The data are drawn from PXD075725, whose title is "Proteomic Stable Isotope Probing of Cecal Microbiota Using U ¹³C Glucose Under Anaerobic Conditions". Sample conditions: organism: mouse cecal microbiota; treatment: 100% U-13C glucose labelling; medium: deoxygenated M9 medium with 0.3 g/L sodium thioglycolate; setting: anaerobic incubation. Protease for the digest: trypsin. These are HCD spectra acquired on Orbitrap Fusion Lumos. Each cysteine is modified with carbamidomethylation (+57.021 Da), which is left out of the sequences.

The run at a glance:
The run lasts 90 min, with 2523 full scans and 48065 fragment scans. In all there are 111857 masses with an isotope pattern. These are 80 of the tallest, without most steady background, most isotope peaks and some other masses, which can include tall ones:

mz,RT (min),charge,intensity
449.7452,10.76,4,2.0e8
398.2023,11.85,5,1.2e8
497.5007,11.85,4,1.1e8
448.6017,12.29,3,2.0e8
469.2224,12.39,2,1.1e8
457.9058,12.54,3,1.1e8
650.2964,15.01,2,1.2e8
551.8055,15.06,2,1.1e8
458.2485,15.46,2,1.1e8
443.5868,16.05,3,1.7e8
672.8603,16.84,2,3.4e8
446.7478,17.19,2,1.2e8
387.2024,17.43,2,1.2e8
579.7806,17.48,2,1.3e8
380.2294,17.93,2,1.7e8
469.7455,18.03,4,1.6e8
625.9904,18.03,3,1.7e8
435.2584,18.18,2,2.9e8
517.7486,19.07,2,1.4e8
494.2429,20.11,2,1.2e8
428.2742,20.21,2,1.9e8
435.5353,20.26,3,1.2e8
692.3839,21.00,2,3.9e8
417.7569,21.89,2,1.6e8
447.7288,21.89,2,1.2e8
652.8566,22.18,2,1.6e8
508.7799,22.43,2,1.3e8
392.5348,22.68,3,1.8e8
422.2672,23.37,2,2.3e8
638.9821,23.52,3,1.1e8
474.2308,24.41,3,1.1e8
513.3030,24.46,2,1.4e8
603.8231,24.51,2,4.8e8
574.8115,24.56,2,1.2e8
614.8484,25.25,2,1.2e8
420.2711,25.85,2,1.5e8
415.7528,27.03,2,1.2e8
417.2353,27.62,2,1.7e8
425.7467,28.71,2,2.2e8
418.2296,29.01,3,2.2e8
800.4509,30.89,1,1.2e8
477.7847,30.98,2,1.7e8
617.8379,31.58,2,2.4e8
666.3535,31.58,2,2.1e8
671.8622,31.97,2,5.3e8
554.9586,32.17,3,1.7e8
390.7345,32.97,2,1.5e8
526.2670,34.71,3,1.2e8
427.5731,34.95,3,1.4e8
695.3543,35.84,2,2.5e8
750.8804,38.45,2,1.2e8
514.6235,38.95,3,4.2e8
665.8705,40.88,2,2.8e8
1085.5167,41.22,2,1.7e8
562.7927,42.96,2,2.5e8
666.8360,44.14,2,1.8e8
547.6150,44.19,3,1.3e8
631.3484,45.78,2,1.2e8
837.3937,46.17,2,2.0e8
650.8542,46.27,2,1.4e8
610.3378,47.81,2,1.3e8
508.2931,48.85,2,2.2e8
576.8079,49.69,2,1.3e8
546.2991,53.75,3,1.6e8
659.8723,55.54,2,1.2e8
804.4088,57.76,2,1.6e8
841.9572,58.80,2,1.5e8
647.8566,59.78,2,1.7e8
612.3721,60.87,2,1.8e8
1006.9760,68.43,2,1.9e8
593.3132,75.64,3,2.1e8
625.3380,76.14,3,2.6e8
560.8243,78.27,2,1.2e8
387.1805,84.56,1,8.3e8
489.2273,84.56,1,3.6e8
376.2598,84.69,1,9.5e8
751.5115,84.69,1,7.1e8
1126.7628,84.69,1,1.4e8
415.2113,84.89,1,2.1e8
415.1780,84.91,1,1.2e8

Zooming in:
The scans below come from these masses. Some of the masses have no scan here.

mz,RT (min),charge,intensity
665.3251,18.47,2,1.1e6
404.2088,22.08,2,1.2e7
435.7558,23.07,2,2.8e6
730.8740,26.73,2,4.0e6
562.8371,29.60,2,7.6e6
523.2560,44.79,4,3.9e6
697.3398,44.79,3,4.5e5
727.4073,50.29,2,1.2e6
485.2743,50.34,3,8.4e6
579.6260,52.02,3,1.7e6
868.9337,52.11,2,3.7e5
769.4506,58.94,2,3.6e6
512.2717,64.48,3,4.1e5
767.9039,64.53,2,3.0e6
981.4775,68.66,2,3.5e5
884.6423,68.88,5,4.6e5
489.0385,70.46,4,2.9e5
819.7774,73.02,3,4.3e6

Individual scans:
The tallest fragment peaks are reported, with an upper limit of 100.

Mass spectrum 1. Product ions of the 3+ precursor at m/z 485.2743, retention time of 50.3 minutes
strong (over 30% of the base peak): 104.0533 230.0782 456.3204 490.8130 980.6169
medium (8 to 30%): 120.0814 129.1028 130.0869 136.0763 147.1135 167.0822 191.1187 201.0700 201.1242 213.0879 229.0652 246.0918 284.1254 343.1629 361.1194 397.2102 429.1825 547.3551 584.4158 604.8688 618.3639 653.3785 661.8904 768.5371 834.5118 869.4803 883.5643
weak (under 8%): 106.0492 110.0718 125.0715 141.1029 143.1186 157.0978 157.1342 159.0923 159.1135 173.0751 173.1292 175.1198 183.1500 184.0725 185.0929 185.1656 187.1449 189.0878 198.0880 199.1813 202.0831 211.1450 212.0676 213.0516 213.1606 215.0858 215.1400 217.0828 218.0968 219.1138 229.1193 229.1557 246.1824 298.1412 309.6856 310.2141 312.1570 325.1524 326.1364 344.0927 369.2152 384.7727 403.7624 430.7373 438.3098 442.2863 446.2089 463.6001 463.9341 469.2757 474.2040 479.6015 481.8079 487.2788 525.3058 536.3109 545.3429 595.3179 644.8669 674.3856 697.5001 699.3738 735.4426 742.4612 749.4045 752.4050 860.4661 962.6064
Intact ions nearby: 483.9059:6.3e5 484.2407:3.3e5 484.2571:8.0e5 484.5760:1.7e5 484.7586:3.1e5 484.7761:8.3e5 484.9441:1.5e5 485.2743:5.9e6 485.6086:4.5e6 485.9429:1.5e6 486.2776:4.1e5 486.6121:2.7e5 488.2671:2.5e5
Leading candidate: MNDLPDALKPLVK
Posterior probability: 0.99
Alternatives: none
Annotated peaks: {"104.05": "M immonium", "129.10": "y1-H2O", "130.09": "y1-NH3", "147.11": "y1", "183.15": "int(LP-CO)", "185.09": "int(PD-CO)", "185.17": "int(LV-CO)", "201.12": "int(DL-CO)", "202.08": "int(ND-CO)", "211.15": "int(LP)", "213.09": "int(PD)", "213.16": "int(LV)", "218.10": "a2", "229.07": "b2-NH3", "229.12": "int(DL)", "229.16": "y2-NH3", "230.08": "int(ND)", "246.09": "b2", "246.18": "y2", "284.13": "int(PDA)", "310.21": "int(PLV)", "343.16": "int(NDL)", "344.09": "b3-NH3", "361.12": "b3", "384.77": "y7^2", "397.21": "int(LPDA)", "438.31": "y4-H2O", "442.29": "y8^2", "446.21": "a4", "456.32": "y4", "474.20": "b4", "479.60": "p-NH3^3", "481.81": "y9-H2O^2", "490.81": "y9^2", "525.31": "int(PDALK)", "547.36": "y10^2", "584.42": "y5", "604.87": "y11^2", "653.38": "y12-NH3^2", "661.89": "y12^2", "697.50": "y6", "768.54": "y7", "883.56": "y8", "962.61": "y9-H2O", "980.62": "y9"}

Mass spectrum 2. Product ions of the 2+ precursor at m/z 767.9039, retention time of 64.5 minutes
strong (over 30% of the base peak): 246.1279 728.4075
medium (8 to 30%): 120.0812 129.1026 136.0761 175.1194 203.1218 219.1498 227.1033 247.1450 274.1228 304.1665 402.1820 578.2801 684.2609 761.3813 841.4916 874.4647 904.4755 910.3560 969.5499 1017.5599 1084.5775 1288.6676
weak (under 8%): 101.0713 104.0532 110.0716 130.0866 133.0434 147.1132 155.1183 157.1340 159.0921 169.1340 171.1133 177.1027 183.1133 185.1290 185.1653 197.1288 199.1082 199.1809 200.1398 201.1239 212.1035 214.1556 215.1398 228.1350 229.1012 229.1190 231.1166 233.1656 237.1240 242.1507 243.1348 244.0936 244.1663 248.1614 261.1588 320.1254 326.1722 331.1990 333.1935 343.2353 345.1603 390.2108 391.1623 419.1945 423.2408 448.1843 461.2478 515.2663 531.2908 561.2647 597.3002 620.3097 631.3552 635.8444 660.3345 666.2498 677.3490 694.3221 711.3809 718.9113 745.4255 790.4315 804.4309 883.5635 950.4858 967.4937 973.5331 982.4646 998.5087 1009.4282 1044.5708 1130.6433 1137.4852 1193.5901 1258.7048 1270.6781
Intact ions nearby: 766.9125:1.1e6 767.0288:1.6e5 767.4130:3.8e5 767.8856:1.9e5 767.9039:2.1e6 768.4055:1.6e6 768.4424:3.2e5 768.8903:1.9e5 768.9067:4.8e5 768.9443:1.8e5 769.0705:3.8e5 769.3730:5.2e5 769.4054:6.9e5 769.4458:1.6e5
Leading candidate: FVGFDQIPGLASQR
Posterior probability: 0.99
Alternatives: none
Annotated peaks: {"101.07": "Q immonium", "120.08": "F immonium", "175.12": "y1", "219.15": "a2", "242.15": "int(GLA)", "247.15": "b2", "304.17": "b3", "320.13": "int(GFD)", "390.21": "y3", "391.16": "int(FDQ)", "419.19": "int(VGFD)", "448.18": "int(GFDQ)", "461.25": "y4", "631.36": "y6", "694.32": "b6", "711.38": "y7-NH3", "728.41": "y7", "841.49": "y8", "969.55": "y9", "1084.58": "y10", "1288.67": "y12"}

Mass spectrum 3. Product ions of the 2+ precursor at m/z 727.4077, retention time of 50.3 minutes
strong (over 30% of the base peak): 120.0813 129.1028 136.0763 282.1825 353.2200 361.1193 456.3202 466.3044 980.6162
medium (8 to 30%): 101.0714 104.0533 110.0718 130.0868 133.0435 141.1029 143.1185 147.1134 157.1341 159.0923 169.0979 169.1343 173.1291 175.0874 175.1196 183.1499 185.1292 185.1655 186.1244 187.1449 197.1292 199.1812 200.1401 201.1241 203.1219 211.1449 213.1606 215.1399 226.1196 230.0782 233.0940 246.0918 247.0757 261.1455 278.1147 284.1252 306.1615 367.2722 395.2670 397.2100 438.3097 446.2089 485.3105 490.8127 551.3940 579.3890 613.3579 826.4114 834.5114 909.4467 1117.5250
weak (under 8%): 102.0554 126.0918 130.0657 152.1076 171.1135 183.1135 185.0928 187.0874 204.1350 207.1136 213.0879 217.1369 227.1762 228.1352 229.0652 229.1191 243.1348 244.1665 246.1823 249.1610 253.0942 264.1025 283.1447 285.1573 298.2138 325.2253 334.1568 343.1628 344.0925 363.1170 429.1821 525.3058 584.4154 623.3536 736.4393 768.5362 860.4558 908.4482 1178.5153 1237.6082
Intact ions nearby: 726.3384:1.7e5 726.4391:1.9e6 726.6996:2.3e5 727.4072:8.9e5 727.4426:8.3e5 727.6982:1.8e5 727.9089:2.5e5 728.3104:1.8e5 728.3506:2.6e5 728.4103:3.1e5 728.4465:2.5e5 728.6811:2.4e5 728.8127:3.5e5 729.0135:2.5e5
Same neutral mass as scan 1, in a different charge state and at about the same time. The peaks in common include scan 1's b3, y1, y2, y4, y5, y7, y9 and y9^2.
Leading candidate: MNDLPDALKPLVK
Posterior probability: 0.99
Alternatives: none
Annotated peaks: {"104.05": "M immonium", "129.10": "y1-H2O", "130.09": "y1-NH3", "147.11": "y1", "229.07": "b2-NH3", "246.09": "b2", "246.18": "y2", "284.13": "int(PDA)", "343.16": "int(NDL)", "344.09": "b3-NH3", "361.12": "b3", "397.21": "int(LPDA)", "438.31": "y4-H2O", "456.32": "y4", "490.81": "y9^2", "525.31": "int(PDALK)", "584.42": "y5", "768.54": "y7", "980.62": "y9"}

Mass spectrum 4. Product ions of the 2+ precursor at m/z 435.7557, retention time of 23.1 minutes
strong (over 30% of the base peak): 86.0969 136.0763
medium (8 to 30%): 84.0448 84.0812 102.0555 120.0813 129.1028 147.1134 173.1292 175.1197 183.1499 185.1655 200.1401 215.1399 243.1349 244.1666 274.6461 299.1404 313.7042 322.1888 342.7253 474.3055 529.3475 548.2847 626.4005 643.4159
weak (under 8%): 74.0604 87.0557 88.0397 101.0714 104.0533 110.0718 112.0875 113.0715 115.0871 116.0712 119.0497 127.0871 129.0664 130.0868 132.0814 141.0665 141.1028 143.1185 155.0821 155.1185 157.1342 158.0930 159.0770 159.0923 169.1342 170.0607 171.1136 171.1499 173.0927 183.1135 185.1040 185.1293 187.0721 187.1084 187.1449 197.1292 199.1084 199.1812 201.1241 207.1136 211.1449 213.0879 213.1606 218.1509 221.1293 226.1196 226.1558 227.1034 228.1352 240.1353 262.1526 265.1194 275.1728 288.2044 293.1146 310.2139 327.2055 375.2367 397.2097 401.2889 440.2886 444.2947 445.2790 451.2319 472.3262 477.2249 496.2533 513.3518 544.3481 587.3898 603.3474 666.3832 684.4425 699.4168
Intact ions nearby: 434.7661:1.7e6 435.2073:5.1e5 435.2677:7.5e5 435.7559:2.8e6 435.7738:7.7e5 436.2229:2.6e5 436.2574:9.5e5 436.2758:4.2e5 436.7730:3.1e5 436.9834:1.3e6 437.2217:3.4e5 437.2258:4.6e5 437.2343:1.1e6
Leading candidate: ADPLVLSR
Posterior probability: 0.85
Alternatives: none
Annotated peaks: {"86.10": "L/I immonium", "88.04": "D immonium", "112.09": "R-NH3 immonium", "158.09": "y1-NH3", "159.08": "a2", "175.12": "y1", "187.07": "b2", "262.15": "y2", "310.21": "int(PLV)", "342.73": "y6^2", "375.24": "y3", "397.21": "b4", "474.31": "y4", "587.39": "y5", "684.44": "y6"}

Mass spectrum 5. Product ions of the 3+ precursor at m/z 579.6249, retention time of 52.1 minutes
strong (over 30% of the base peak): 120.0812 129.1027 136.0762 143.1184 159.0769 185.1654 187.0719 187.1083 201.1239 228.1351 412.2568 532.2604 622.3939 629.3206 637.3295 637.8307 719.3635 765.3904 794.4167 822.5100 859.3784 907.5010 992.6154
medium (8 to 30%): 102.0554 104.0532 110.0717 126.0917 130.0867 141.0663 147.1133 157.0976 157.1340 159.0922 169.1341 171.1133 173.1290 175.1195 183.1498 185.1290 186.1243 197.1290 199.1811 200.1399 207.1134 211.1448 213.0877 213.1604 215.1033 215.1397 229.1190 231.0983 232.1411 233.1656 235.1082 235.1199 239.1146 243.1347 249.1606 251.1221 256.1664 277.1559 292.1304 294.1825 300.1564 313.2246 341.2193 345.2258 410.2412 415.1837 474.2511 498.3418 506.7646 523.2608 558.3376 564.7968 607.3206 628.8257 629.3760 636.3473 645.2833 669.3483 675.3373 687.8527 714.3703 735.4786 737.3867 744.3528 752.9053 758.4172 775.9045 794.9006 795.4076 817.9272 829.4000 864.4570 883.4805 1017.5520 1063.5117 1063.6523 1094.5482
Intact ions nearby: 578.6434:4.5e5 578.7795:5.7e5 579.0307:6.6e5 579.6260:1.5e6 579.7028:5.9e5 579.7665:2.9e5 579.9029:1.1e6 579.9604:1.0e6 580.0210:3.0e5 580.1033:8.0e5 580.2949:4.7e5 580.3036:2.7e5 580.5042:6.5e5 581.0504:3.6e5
Leading candidate: DALYQEMKEANVLGR
Posterior probability: 0.99
Alternatives: none
Annotated peaks: {"102.06": "E immonium", "104.05": "M immonium", "136.08": "Y immonium", "159.08": "a2", "175.12": "y1", "187.07": "b2", "232.14": "y2", "300.16": "b3", "345.23": "y3", "558.34": "y5", "564.80": "y10-H2O^2", "628.83": "y11-H2O^2", "629.32": "y11-NH3^2", "629.38": "y6", "637.83": "y11^2", "719.36": "y12^2", "758.42": "y7", "775.90": "y13^2", "1017.55": "y9"}

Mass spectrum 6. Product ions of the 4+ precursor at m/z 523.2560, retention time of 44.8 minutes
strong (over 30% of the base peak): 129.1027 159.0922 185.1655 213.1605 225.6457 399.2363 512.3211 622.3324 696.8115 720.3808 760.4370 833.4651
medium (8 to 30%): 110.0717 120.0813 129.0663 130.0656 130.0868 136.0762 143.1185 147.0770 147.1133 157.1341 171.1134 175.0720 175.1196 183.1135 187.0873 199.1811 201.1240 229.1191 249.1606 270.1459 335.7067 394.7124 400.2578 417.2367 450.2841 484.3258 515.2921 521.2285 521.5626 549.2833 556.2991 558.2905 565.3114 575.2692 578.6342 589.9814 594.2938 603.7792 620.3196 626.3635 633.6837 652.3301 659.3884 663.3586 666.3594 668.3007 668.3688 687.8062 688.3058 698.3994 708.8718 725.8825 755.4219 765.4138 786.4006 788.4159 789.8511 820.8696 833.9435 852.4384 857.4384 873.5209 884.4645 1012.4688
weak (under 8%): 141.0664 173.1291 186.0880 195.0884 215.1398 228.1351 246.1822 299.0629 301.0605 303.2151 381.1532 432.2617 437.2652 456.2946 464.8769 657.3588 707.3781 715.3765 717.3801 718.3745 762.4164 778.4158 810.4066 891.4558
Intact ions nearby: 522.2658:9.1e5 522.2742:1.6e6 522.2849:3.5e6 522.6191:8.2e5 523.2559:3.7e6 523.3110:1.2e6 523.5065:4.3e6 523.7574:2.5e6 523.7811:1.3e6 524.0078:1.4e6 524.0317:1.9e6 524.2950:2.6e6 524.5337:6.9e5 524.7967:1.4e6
Leading candidate: RIELWGEGHCWTDFKR
Posterior probability: 0.99
Alternatives: none
Annotated peaks: {"110.07": "H immonium", "120.08": "F immonium", "159.09": "W immonium", "175.12": "y1", "225.65": "y3^2", "303.22": "y2", "381.15": "int(GEGH)", "399.24": "b3", "450.28": "y3", "464.88": "y11^3", "484.33": "a4", "512.32": "b4", "565.31": "y4", "575.27": "y8^2", "603.78": "y9^2", "666.36": "y5", "668.30": "y10^2", "687.81": "y11-H2O^2", "688.31": "y11-H2O^2 isotope", "696.81": "y11^2", "698.40": "b5", "755.42": "b6", "789.85": "y12^2", "820.87": "b13^2", "852.44": "y6", "884.46": "b7", "1012.47": "y7"}

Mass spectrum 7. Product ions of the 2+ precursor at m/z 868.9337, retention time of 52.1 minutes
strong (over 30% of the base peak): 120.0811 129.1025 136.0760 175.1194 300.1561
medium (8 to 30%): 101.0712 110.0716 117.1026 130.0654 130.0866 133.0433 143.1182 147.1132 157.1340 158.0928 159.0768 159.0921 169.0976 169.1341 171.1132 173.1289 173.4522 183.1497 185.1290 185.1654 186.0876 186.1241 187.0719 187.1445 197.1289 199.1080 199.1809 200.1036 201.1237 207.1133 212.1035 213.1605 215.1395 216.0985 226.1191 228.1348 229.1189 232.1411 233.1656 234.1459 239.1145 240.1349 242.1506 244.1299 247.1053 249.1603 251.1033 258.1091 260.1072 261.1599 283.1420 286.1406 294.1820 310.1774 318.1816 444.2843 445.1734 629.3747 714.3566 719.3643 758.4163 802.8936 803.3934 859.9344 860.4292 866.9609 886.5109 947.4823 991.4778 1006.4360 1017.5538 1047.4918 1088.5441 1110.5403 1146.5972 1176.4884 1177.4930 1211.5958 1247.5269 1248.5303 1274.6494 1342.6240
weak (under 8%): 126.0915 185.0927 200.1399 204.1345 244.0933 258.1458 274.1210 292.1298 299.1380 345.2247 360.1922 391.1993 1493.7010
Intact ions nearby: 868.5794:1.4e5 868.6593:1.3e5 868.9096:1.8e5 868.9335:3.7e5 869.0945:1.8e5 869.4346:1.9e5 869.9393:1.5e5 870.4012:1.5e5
The same neutral mass as scan 5, in a different charge state and at about the same time. The peaks in common include that scan's b3, y1, y2, y3, y6, y7, y9 and y12^2.
Leading candidate: DALYQEMKEANVLGR
Posterior probability: 0.99
Alternatives: none
Annotated peaks: {"101.07": "Q immonium", "136.08": "Y immonium", "158.09": "y1-NH3", "159.08": "a2", "175.12": "y1", "187.07": "b2", "232.14": "y2", "300.16": "b3", "345.22": "y3", "629.37": "y6", "719.36": "y12^2", "758.42": "y7", "859.93": "p-H2O^2", "860.43": "p-NH3^2", "886.51": "y8", "1017.55": "y9", "1146.60": "y10", "1274.65": "y11"}

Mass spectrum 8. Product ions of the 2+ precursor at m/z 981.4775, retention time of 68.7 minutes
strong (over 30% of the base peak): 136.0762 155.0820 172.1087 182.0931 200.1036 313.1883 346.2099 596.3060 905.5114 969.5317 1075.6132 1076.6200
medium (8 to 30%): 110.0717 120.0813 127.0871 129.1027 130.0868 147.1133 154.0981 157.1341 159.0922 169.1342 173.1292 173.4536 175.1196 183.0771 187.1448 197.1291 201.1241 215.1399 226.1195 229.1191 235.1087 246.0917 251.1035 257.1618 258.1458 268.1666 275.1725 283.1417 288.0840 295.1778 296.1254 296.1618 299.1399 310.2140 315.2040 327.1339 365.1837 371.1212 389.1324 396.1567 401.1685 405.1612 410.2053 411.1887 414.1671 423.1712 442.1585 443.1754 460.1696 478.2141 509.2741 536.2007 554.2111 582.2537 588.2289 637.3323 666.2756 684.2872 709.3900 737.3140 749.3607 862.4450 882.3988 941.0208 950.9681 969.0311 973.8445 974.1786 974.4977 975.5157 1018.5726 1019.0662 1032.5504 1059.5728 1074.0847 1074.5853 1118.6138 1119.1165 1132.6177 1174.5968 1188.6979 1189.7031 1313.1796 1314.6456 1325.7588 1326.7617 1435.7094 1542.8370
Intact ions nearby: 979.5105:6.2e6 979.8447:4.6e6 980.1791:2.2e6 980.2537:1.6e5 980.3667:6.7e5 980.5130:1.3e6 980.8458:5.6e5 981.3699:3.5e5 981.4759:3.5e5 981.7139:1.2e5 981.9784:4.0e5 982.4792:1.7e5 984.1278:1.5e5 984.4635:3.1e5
Leading candidate: YYSINFDGSGLTDLTPAK
Posterior probability: 0.90
Alternatives: none
Annotated peaks: {"120.08": "F immonium", "129.10": "y1-H2O", "130.09": "y1-NH3", "136.08": "Y immonium", "147.11": "y1", "201.12": "y2-NH3", "299.14": "a2", "315.20": "y3", "327.13": "b2", "396.16": "b3-H2O", "414.17": "b3", "1059.57": "y11", "1174.60": "y12", "1435.71": "y14"}

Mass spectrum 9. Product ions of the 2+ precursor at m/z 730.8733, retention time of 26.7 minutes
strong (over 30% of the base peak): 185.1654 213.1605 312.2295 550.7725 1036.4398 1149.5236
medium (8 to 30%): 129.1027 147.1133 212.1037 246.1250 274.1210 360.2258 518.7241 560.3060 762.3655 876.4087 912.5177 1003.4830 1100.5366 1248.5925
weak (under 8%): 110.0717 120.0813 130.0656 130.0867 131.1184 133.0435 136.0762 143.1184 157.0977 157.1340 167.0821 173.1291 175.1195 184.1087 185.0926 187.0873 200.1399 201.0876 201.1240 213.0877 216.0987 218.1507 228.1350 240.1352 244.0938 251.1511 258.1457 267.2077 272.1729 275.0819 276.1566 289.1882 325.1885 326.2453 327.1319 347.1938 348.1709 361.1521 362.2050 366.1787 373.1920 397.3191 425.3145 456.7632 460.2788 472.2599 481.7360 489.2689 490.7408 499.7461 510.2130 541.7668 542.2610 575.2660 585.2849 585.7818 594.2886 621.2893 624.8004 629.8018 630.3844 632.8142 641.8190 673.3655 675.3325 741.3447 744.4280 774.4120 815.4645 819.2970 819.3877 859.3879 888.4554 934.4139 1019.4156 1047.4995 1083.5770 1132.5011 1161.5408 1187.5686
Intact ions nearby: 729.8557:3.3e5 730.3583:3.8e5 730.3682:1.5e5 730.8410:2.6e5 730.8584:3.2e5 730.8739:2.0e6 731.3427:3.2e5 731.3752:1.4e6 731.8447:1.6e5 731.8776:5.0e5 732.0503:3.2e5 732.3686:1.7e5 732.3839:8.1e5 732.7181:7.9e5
Leading candidate: VLVLCNSDAEAAAK
Posterior probability: 0.99
Alternatives: none
Annotated peaks: {"129.10": "y1-H2O", "130.09": "y1-NH3", "133.04": "C(cam) immonium", "147.11": "y1", "185.17": "a2", "200.14": "y2-H2O", "201.09": "int(AE)", "201.12": "y2-NH3", "213.16": "b2", "218.15": "y2", "274.12": "int(LC)", "275.08": "int(CN)", "289.19": "y3", "312.23": "b3", "326.25": "int(LVL)", "360.23": "y4", "373.19": "int(VLC)", "397.32": "a4", "425.31": "b4", "489.27": "y5", "510.21": "y10-NH3^2", "518.72": "y10^2", "560.31": "y6", "575.27": "y11^2", "624.80": "y12^2", "675.33": "y7", "762.37": "y8", "859.39": "y9-NH3", "876.41": "y9", "1019.42": "y10-NH3", "1036.44": "y10", "1132.50": "y11-NH3", "1149.52": "y11", "1248.59": "y12"}
Probable second peptide in the scan: LSPNIDDNDLNTK, charge 2, m/z 729.86; its peaks: y3 362.21, y7 819.39, y8 934.41, y9 1047.50, y10 1161.54

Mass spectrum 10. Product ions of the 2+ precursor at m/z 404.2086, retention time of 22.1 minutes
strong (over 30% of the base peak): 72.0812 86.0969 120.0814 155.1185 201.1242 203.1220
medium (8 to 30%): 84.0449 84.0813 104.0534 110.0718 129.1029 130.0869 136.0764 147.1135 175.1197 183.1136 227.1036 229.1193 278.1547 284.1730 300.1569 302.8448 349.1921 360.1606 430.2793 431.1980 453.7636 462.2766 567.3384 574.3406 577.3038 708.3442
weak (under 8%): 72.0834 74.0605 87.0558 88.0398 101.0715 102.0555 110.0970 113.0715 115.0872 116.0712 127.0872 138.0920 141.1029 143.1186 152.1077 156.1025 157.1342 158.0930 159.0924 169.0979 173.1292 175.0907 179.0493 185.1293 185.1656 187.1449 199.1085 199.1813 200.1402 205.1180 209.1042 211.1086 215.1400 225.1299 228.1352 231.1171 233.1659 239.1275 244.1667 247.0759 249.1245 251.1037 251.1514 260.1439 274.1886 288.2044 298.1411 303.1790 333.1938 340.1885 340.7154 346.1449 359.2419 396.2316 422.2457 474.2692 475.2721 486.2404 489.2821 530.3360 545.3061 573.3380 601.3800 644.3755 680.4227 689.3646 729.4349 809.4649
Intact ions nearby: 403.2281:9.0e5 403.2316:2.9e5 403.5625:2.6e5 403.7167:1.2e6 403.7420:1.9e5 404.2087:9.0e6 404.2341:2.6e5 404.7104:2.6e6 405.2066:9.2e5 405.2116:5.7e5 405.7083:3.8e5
Leading candidate: VMDLAMK
Posterior probability: 0.99
Alternatives: none
Annotated peaks: {"72.08": "V immonium", "84.08": "K-NH3 immonium", "86.10": "L/I immonium", "88.04": "D immonium", "104.05": "M immonium", "129.10": "y1-H2O", "130.09": "y1-NH3", "147.11": "y1", "203.12": "a2", "231.12": "b2", "260.14": "y2-H2O", "278.15": "y2", "300.16": "int(DLA)", "346.14": "b3", "349.19": "y3", "360.16": "int(MDL)", "431.20": "int(MDLA)", "462.28": "y4", "577.30": "y5", "708.34": "y6"}

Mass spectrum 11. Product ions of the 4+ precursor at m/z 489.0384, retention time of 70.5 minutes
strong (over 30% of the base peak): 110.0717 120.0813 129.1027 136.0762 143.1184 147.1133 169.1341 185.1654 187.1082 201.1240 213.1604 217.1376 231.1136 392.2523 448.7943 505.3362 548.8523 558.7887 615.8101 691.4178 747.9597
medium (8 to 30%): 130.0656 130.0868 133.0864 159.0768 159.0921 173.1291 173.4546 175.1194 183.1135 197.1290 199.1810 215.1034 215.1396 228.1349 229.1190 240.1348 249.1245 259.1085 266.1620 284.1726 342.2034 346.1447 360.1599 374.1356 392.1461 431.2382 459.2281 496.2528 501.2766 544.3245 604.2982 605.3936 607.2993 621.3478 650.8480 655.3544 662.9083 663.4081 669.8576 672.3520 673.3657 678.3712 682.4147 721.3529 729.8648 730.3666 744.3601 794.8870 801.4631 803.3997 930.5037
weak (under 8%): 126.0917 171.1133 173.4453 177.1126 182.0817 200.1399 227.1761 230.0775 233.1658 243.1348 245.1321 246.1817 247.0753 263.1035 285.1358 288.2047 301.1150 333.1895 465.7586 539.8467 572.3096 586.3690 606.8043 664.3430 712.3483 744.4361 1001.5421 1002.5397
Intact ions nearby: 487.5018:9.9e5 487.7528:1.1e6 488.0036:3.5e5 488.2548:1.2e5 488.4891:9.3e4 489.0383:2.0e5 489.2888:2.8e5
Leading candidate: LMDVIGDLSLIGRPIKGR
Posterior probability: 0.99
Alternatives: none
Annotated peaks: {"175.12": "y1", "217.14": "a2", "245.13": "b2", "346.14": "int(MDV)", "360.16": "b3", "392.25": "y7^2", "448.79": "y8^2", "459.23": "b4", "505.34": "y9^2", "539.85": "y10-H2O^2", "548.85": "y10^2", "572.31": "b5", "605.39": "y11^2", "662.91": "y12^2", "663.41": "y12^2 isotope", "682.41": "y13-H2O^2", "691.42": "y13^2", "744.36": "b7", "747.96": "y14^2"}

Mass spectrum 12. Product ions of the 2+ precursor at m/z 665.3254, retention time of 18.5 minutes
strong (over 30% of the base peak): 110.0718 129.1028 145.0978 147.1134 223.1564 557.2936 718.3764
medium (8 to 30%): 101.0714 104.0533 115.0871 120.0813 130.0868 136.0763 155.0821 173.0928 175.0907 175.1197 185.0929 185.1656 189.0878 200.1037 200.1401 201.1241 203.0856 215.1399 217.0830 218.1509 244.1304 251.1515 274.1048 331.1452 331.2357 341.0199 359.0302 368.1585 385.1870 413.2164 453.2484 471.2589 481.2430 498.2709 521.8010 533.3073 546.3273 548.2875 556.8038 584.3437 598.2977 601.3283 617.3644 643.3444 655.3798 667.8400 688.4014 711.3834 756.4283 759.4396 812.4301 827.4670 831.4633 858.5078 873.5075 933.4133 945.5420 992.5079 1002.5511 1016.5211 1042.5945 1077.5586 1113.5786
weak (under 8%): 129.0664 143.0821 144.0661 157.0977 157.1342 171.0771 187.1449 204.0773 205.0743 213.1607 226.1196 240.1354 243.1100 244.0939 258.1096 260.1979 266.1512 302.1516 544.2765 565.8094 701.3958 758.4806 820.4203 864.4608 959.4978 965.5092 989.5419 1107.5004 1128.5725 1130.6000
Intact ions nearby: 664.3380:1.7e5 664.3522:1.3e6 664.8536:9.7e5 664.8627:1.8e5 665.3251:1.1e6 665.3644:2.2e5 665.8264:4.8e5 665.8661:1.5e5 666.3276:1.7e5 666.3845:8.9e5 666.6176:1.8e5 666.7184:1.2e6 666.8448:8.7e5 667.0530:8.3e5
Leading candidate: DTPGFTIGQHEK
Posterior probability: 0.99
Alternatives: none
Annotated peaks: {"101.07": "Q immonium", "110.07": "H immonium", "120.08": "F immonium", "129.10": "y1-H2O", "130.09": "y1-NH3", "147.11": "y1", "189.09": "a2", "217.08": "b2", "413.22": "y3", "548.29": "y10-H2O^2", "557.29": "y10^2", "598.30": "y5", "711.38": "y6", "812.43": "y7", "959.50": "y8", "1016.52": "y9", "1113.58": "y10"}
Probable second peptide in the scan: AAAGNIIPSSTGAAK, charge 2, m/z 664.86; its peaks: b2 143.08, y2 218.15, b5 385.19, b6 498.27, y8 718.38, y9 831.46

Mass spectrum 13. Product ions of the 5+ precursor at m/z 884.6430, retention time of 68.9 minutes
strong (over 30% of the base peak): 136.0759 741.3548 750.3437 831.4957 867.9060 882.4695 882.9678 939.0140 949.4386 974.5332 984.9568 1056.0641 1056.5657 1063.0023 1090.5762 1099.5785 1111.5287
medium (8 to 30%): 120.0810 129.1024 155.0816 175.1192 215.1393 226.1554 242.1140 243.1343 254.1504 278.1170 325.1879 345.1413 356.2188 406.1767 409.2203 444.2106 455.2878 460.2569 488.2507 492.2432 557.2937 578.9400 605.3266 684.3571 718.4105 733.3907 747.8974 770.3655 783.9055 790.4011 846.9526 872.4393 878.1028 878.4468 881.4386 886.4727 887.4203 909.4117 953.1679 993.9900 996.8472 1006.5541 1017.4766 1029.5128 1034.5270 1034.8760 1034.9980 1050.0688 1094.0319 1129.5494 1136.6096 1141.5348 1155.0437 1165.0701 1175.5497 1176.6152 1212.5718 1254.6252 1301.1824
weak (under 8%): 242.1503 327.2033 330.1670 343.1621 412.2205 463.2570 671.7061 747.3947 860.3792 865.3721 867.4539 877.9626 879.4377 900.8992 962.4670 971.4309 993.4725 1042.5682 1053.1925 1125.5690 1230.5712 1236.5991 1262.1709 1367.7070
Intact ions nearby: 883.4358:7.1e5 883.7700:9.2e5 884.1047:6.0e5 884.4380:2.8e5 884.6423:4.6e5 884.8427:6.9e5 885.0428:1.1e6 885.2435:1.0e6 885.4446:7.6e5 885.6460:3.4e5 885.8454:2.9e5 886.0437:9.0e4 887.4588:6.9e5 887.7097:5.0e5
Leading candidate: IEIVPTKPYASQHDLALAYSPGVAYPCLEIEKDPEDAYR
Posterior probability: 0.99
Alternatives: none
Annotated peaks: {"136.08": "Y immonium", "155.08": "int(PG)", "175.12": "y1", "215.14": "a2", "226.16": "int(KP)", "242.11": "int(SPG)", "243.13": "b2", "254.15": "int(PGV)", "325.19": "int(PGVA)", "327.20": "int(PTK)", "356.22": "b3", "409.22": "y3", "455.29": "b4", "460.26": "int(KPYA)", "488.25": "int(PGVAY)", "578.94": "y14^3", "733.39": "b20^3", "741.35": "y19^3", "750.34": "y6", "770.37": "y20^3", "846.95": "b15^2", "865.37": "y7", "867.91": "y14^2", "882.47": "b16^2", "882.97": "b16^2 isotope", "939.01": "b17^2", "949.44": "y15^2", "974.53": "b18^2", "984.96": "y16^2", "993.47": "y8", "1056.06": "b19^2", "1056.57": "b19^2 isotope", "1063.00": "y18^2", "1090.58": "b20-H2O^2", "1099.58": "b20^2", "1111.53": "y19^2", "1155.04": "y20^2", "1176.62": "b22^2"}

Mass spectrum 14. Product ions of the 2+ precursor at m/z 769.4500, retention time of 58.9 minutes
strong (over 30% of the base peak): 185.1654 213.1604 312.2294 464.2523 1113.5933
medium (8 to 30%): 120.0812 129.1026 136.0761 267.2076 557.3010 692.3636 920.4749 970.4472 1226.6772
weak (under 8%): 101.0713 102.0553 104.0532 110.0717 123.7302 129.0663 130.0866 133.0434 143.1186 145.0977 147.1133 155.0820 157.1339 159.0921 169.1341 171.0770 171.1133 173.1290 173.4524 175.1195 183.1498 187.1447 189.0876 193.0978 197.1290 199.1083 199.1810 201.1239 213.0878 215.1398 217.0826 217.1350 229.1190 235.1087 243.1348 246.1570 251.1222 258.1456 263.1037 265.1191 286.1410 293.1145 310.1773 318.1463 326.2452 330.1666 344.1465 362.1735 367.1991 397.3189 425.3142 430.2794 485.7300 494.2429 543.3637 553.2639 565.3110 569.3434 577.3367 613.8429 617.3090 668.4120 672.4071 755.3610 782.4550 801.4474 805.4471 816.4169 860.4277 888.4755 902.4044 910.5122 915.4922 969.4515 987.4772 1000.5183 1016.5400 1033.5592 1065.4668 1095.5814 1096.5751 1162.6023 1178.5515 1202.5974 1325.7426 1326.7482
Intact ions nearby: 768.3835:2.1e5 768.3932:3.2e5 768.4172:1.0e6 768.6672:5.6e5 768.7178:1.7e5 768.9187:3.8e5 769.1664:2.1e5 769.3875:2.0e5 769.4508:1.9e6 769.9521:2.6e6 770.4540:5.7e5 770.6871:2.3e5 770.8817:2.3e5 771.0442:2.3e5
Leading candidate: VLLVPTNEELAIAR
Posterior probability: 0.99
Alternatives: none
Annotated peaks: {"102.06": "E immonium", "169.13": "int(VP-CO)", "171.11": "int(PT-CO)", "175.12": "y1", "185.17": "a2", "197.13": "int(VP)", "199.11": "int(PT)", "213.16": "b2", "215.14": "int(EL-CO)", "243.13": "int(EL)", "246.16": "y2", "326.25": "b3", "397.32": "a4", "425.31": "b4", "430.28": "y4", "543.36": "y5", "557.30": "y10^2", "672.41": "y6", "801.45": "y7", "915.49": "y8", "1016.54": "y9", "1095.58": "y10-H2O", "1096.58": "y10-NH3", "1113.59": "y10", "1325.74": "y12", "1326.75": "y12 isotope"}
Probable second peptide in the scan: RVEALVNAGVDAVVIDTAHGHSANVVNTLK, charge 4, m/z 768.17; its peaks: y1 147.11, b5 569.34, b6 668.41, b7 782.46, b9 910.51

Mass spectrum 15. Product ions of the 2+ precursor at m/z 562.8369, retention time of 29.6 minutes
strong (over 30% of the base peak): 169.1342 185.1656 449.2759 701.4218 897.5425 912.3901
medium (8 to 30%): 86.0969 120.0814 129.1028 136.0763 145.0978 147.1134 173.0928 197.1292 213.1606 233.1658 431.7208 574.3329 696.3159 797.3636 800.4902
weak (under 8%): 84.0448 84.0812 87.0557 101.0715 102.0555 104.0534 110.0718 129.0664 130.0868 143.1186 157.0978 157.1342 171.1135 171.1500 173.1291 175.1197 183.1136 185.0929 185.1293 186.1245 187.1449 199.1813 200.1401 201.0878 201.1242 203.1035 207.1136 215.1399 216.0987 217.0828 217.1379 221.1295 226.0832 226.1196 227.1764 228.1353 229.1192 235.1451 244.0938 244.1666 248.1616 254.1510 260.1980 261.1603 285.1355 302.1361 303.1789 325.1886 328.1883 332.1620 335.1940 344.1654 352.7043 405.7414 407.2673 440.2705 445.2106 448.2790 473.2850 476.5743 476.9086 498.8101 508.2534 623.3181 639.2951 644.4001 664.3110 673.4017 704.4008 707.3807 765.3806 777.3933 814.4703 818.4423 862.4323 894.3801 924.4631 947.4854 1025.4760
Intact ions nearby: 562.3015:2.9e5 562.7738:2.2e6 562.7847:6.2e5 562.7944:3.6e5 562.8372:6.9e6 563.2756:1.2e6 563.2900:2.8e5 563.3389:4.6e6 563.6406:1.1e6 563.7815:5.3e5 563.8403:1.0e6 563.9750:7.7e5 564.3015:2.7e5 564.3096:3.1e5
Leading candidate: AGVPVGPVLSTK
Posterior probability: 0.99
Alternatives: none
Annotated peaks: {"84.08": "K-NH3 immonium", "86.10": "L/I immonium", "101.07": "a2", "129.07": "b2", "129.10": "y1-H2O", "130.09": "y1-NH3", "147.11": "y1", "200.14": "a3", "228.14": "b3", "248.16": "y2", "254.15": "int(GVP)", "325.19": "b4", "335.19": "y3", "440.27": "y9-H2O^2", "448.28": "y4", "449.28": "y9^2", "498.81": "y10^2", "644.40": "y6", "701.42": "y7", "800.49": "y8", "897.54": "y9"}
Probable second peptide in the scan: VIDTGMGFER, charge 2, m/z 562.77; its peaks: y1 175.12, b2 213.16, b3 328.19, y4 508.25, y5 639.30, y6 696.32, y7 797.36, y8 912.39, y9 1025.48

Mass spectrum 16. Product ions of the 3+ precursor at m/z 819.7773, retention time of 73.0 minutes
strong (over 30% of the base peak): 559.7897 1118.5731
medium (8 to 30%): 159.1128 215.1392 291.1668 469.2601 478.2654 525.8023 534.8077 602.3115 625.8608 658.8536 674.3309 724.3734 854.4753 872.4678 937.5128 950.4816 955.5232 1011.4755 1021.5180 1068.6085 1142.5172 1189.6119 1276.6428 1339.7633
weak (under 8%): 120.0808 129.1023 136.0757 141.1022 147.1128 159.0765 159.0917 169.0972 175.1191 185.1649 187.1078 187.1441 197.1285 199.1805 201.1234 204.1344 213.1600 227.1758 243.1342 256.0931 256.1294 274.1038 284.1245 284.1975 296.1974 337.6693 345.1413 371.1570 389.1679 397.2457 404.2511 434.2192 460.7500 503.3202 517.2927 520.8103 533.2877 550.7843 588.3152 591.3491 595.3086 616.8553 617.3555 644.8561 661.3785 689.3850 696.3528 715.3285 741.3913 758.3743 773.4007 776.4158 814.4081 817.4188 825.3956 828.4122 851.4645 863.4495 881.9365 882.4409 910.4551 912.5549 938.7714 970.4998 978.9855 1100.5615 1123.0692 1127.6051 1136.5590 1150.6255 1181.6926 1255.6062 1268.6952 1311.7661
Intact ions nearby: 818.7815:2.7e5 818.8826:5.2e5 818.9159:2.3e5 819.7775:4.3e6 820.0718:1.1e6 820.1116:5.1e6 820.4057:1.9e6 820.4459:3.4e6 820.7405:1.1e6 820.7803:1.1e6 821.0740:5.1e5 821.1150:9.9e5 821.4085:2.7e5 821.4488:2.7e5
Leading candidate: QLDRDLITILSAPASSSGEVISGK
Posterior probability: 0.95
Alternatives: none
Annotated peaks: {"129.10": "y1-H2O", "141.10": "int(AP-CO)", "147.11": "y1", "159.08": "int(SA)", "169.10": "int(AP)", "185.16": "int(VI-CO)", "187.11": "y2-NH3", "187.14": "int(IT-CO)", "197.13": "int(IT-H2O)", "199.18": "int(LI-CO)", "201.12": "int(LS)", "204.13": "y2", "213.16": "int(VI)", "215.14": "int(IT)", "227.18": "int(LI)", "256.09": "int(SGE-H2O)", "256.13": "int(SAP)", "274.10": "int(SGE)", "291.17": "y3", "404.25": "y4", "469.26": "b8-H2O^2", "478.27": "b8^2", "503.32": "y5", "525.80": "b9-H2O^2", "534.81": "b9^2", "550.78": "y12-H2O^2", "559.79": "y12^2", "591.35": "b10^2", "595.31": "y13^2", "625.86": "b11-H2O^2", "661.38": "b12-H2O^2", "689.39": "y7", "741.39": "b6", "776.42": "y8", "854.48": "b7", "863.45": "y9", "937.51": "b8-H2O", "950.48": "y10", "955.52": "b8", "1021.52": "y11", "1068.61": "b9", "1100.56": "y12-H2O", "1118.57": "y12", "1127.61": "b22^2", "1181.69": "b10", "1189.61": "y13", "1276.64": "y14", "1311.77": "a12", "1339.76": "b12"}
Probable second peptide in the scan: SVDSIHKELGHIMWEYVGMAR, charge 3, m/z 820.07; its peaks: y1 175.12, b4 389.17, y4 434.22, y5 533.29, y6 696.35, y7 825.40, y8 1011.48, y9 1142.52, y10 1255.61

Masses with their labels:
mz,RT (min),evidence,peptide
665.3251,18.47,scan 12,DTPGFTIGQHEK
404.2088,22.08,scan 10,VMDLAMK
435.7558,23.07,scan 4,ADPLVLSR
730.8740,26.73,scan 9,VLVLCNSDAEAAAK
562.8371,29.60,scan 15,AGVPVGPVLSTK
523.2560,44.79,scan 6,RIELWGEGHCWTDFKR
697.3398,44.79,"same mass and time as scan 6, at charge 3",RIELWGEGHCWTDFKR
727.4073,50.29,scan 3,MNDLPDALKPLVK
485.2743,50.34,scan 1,MNDLPDALKPLVK
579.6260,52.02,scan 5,DALYQEMKEANVLGR
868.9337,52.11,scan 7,DALYQEMKEANVLGR
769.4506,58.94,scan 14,VLLVPTNEELAIAR
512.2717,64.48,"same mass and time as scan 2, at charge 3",FVGFDQIPGLASQR
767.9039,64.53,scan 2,FVGFDQIPGLASQR
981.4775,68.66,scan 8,YYSINFDGSGLTDLTPAK
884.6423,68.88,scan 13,IEIVPTKPYASQHDLALAYSPGVAYPCLEIEKDPEDAYR
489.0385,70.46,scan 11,LMDVIGDLSLIGRPIKGR
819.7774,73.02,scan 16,QLDRDLITILSAPASSSGEVISGK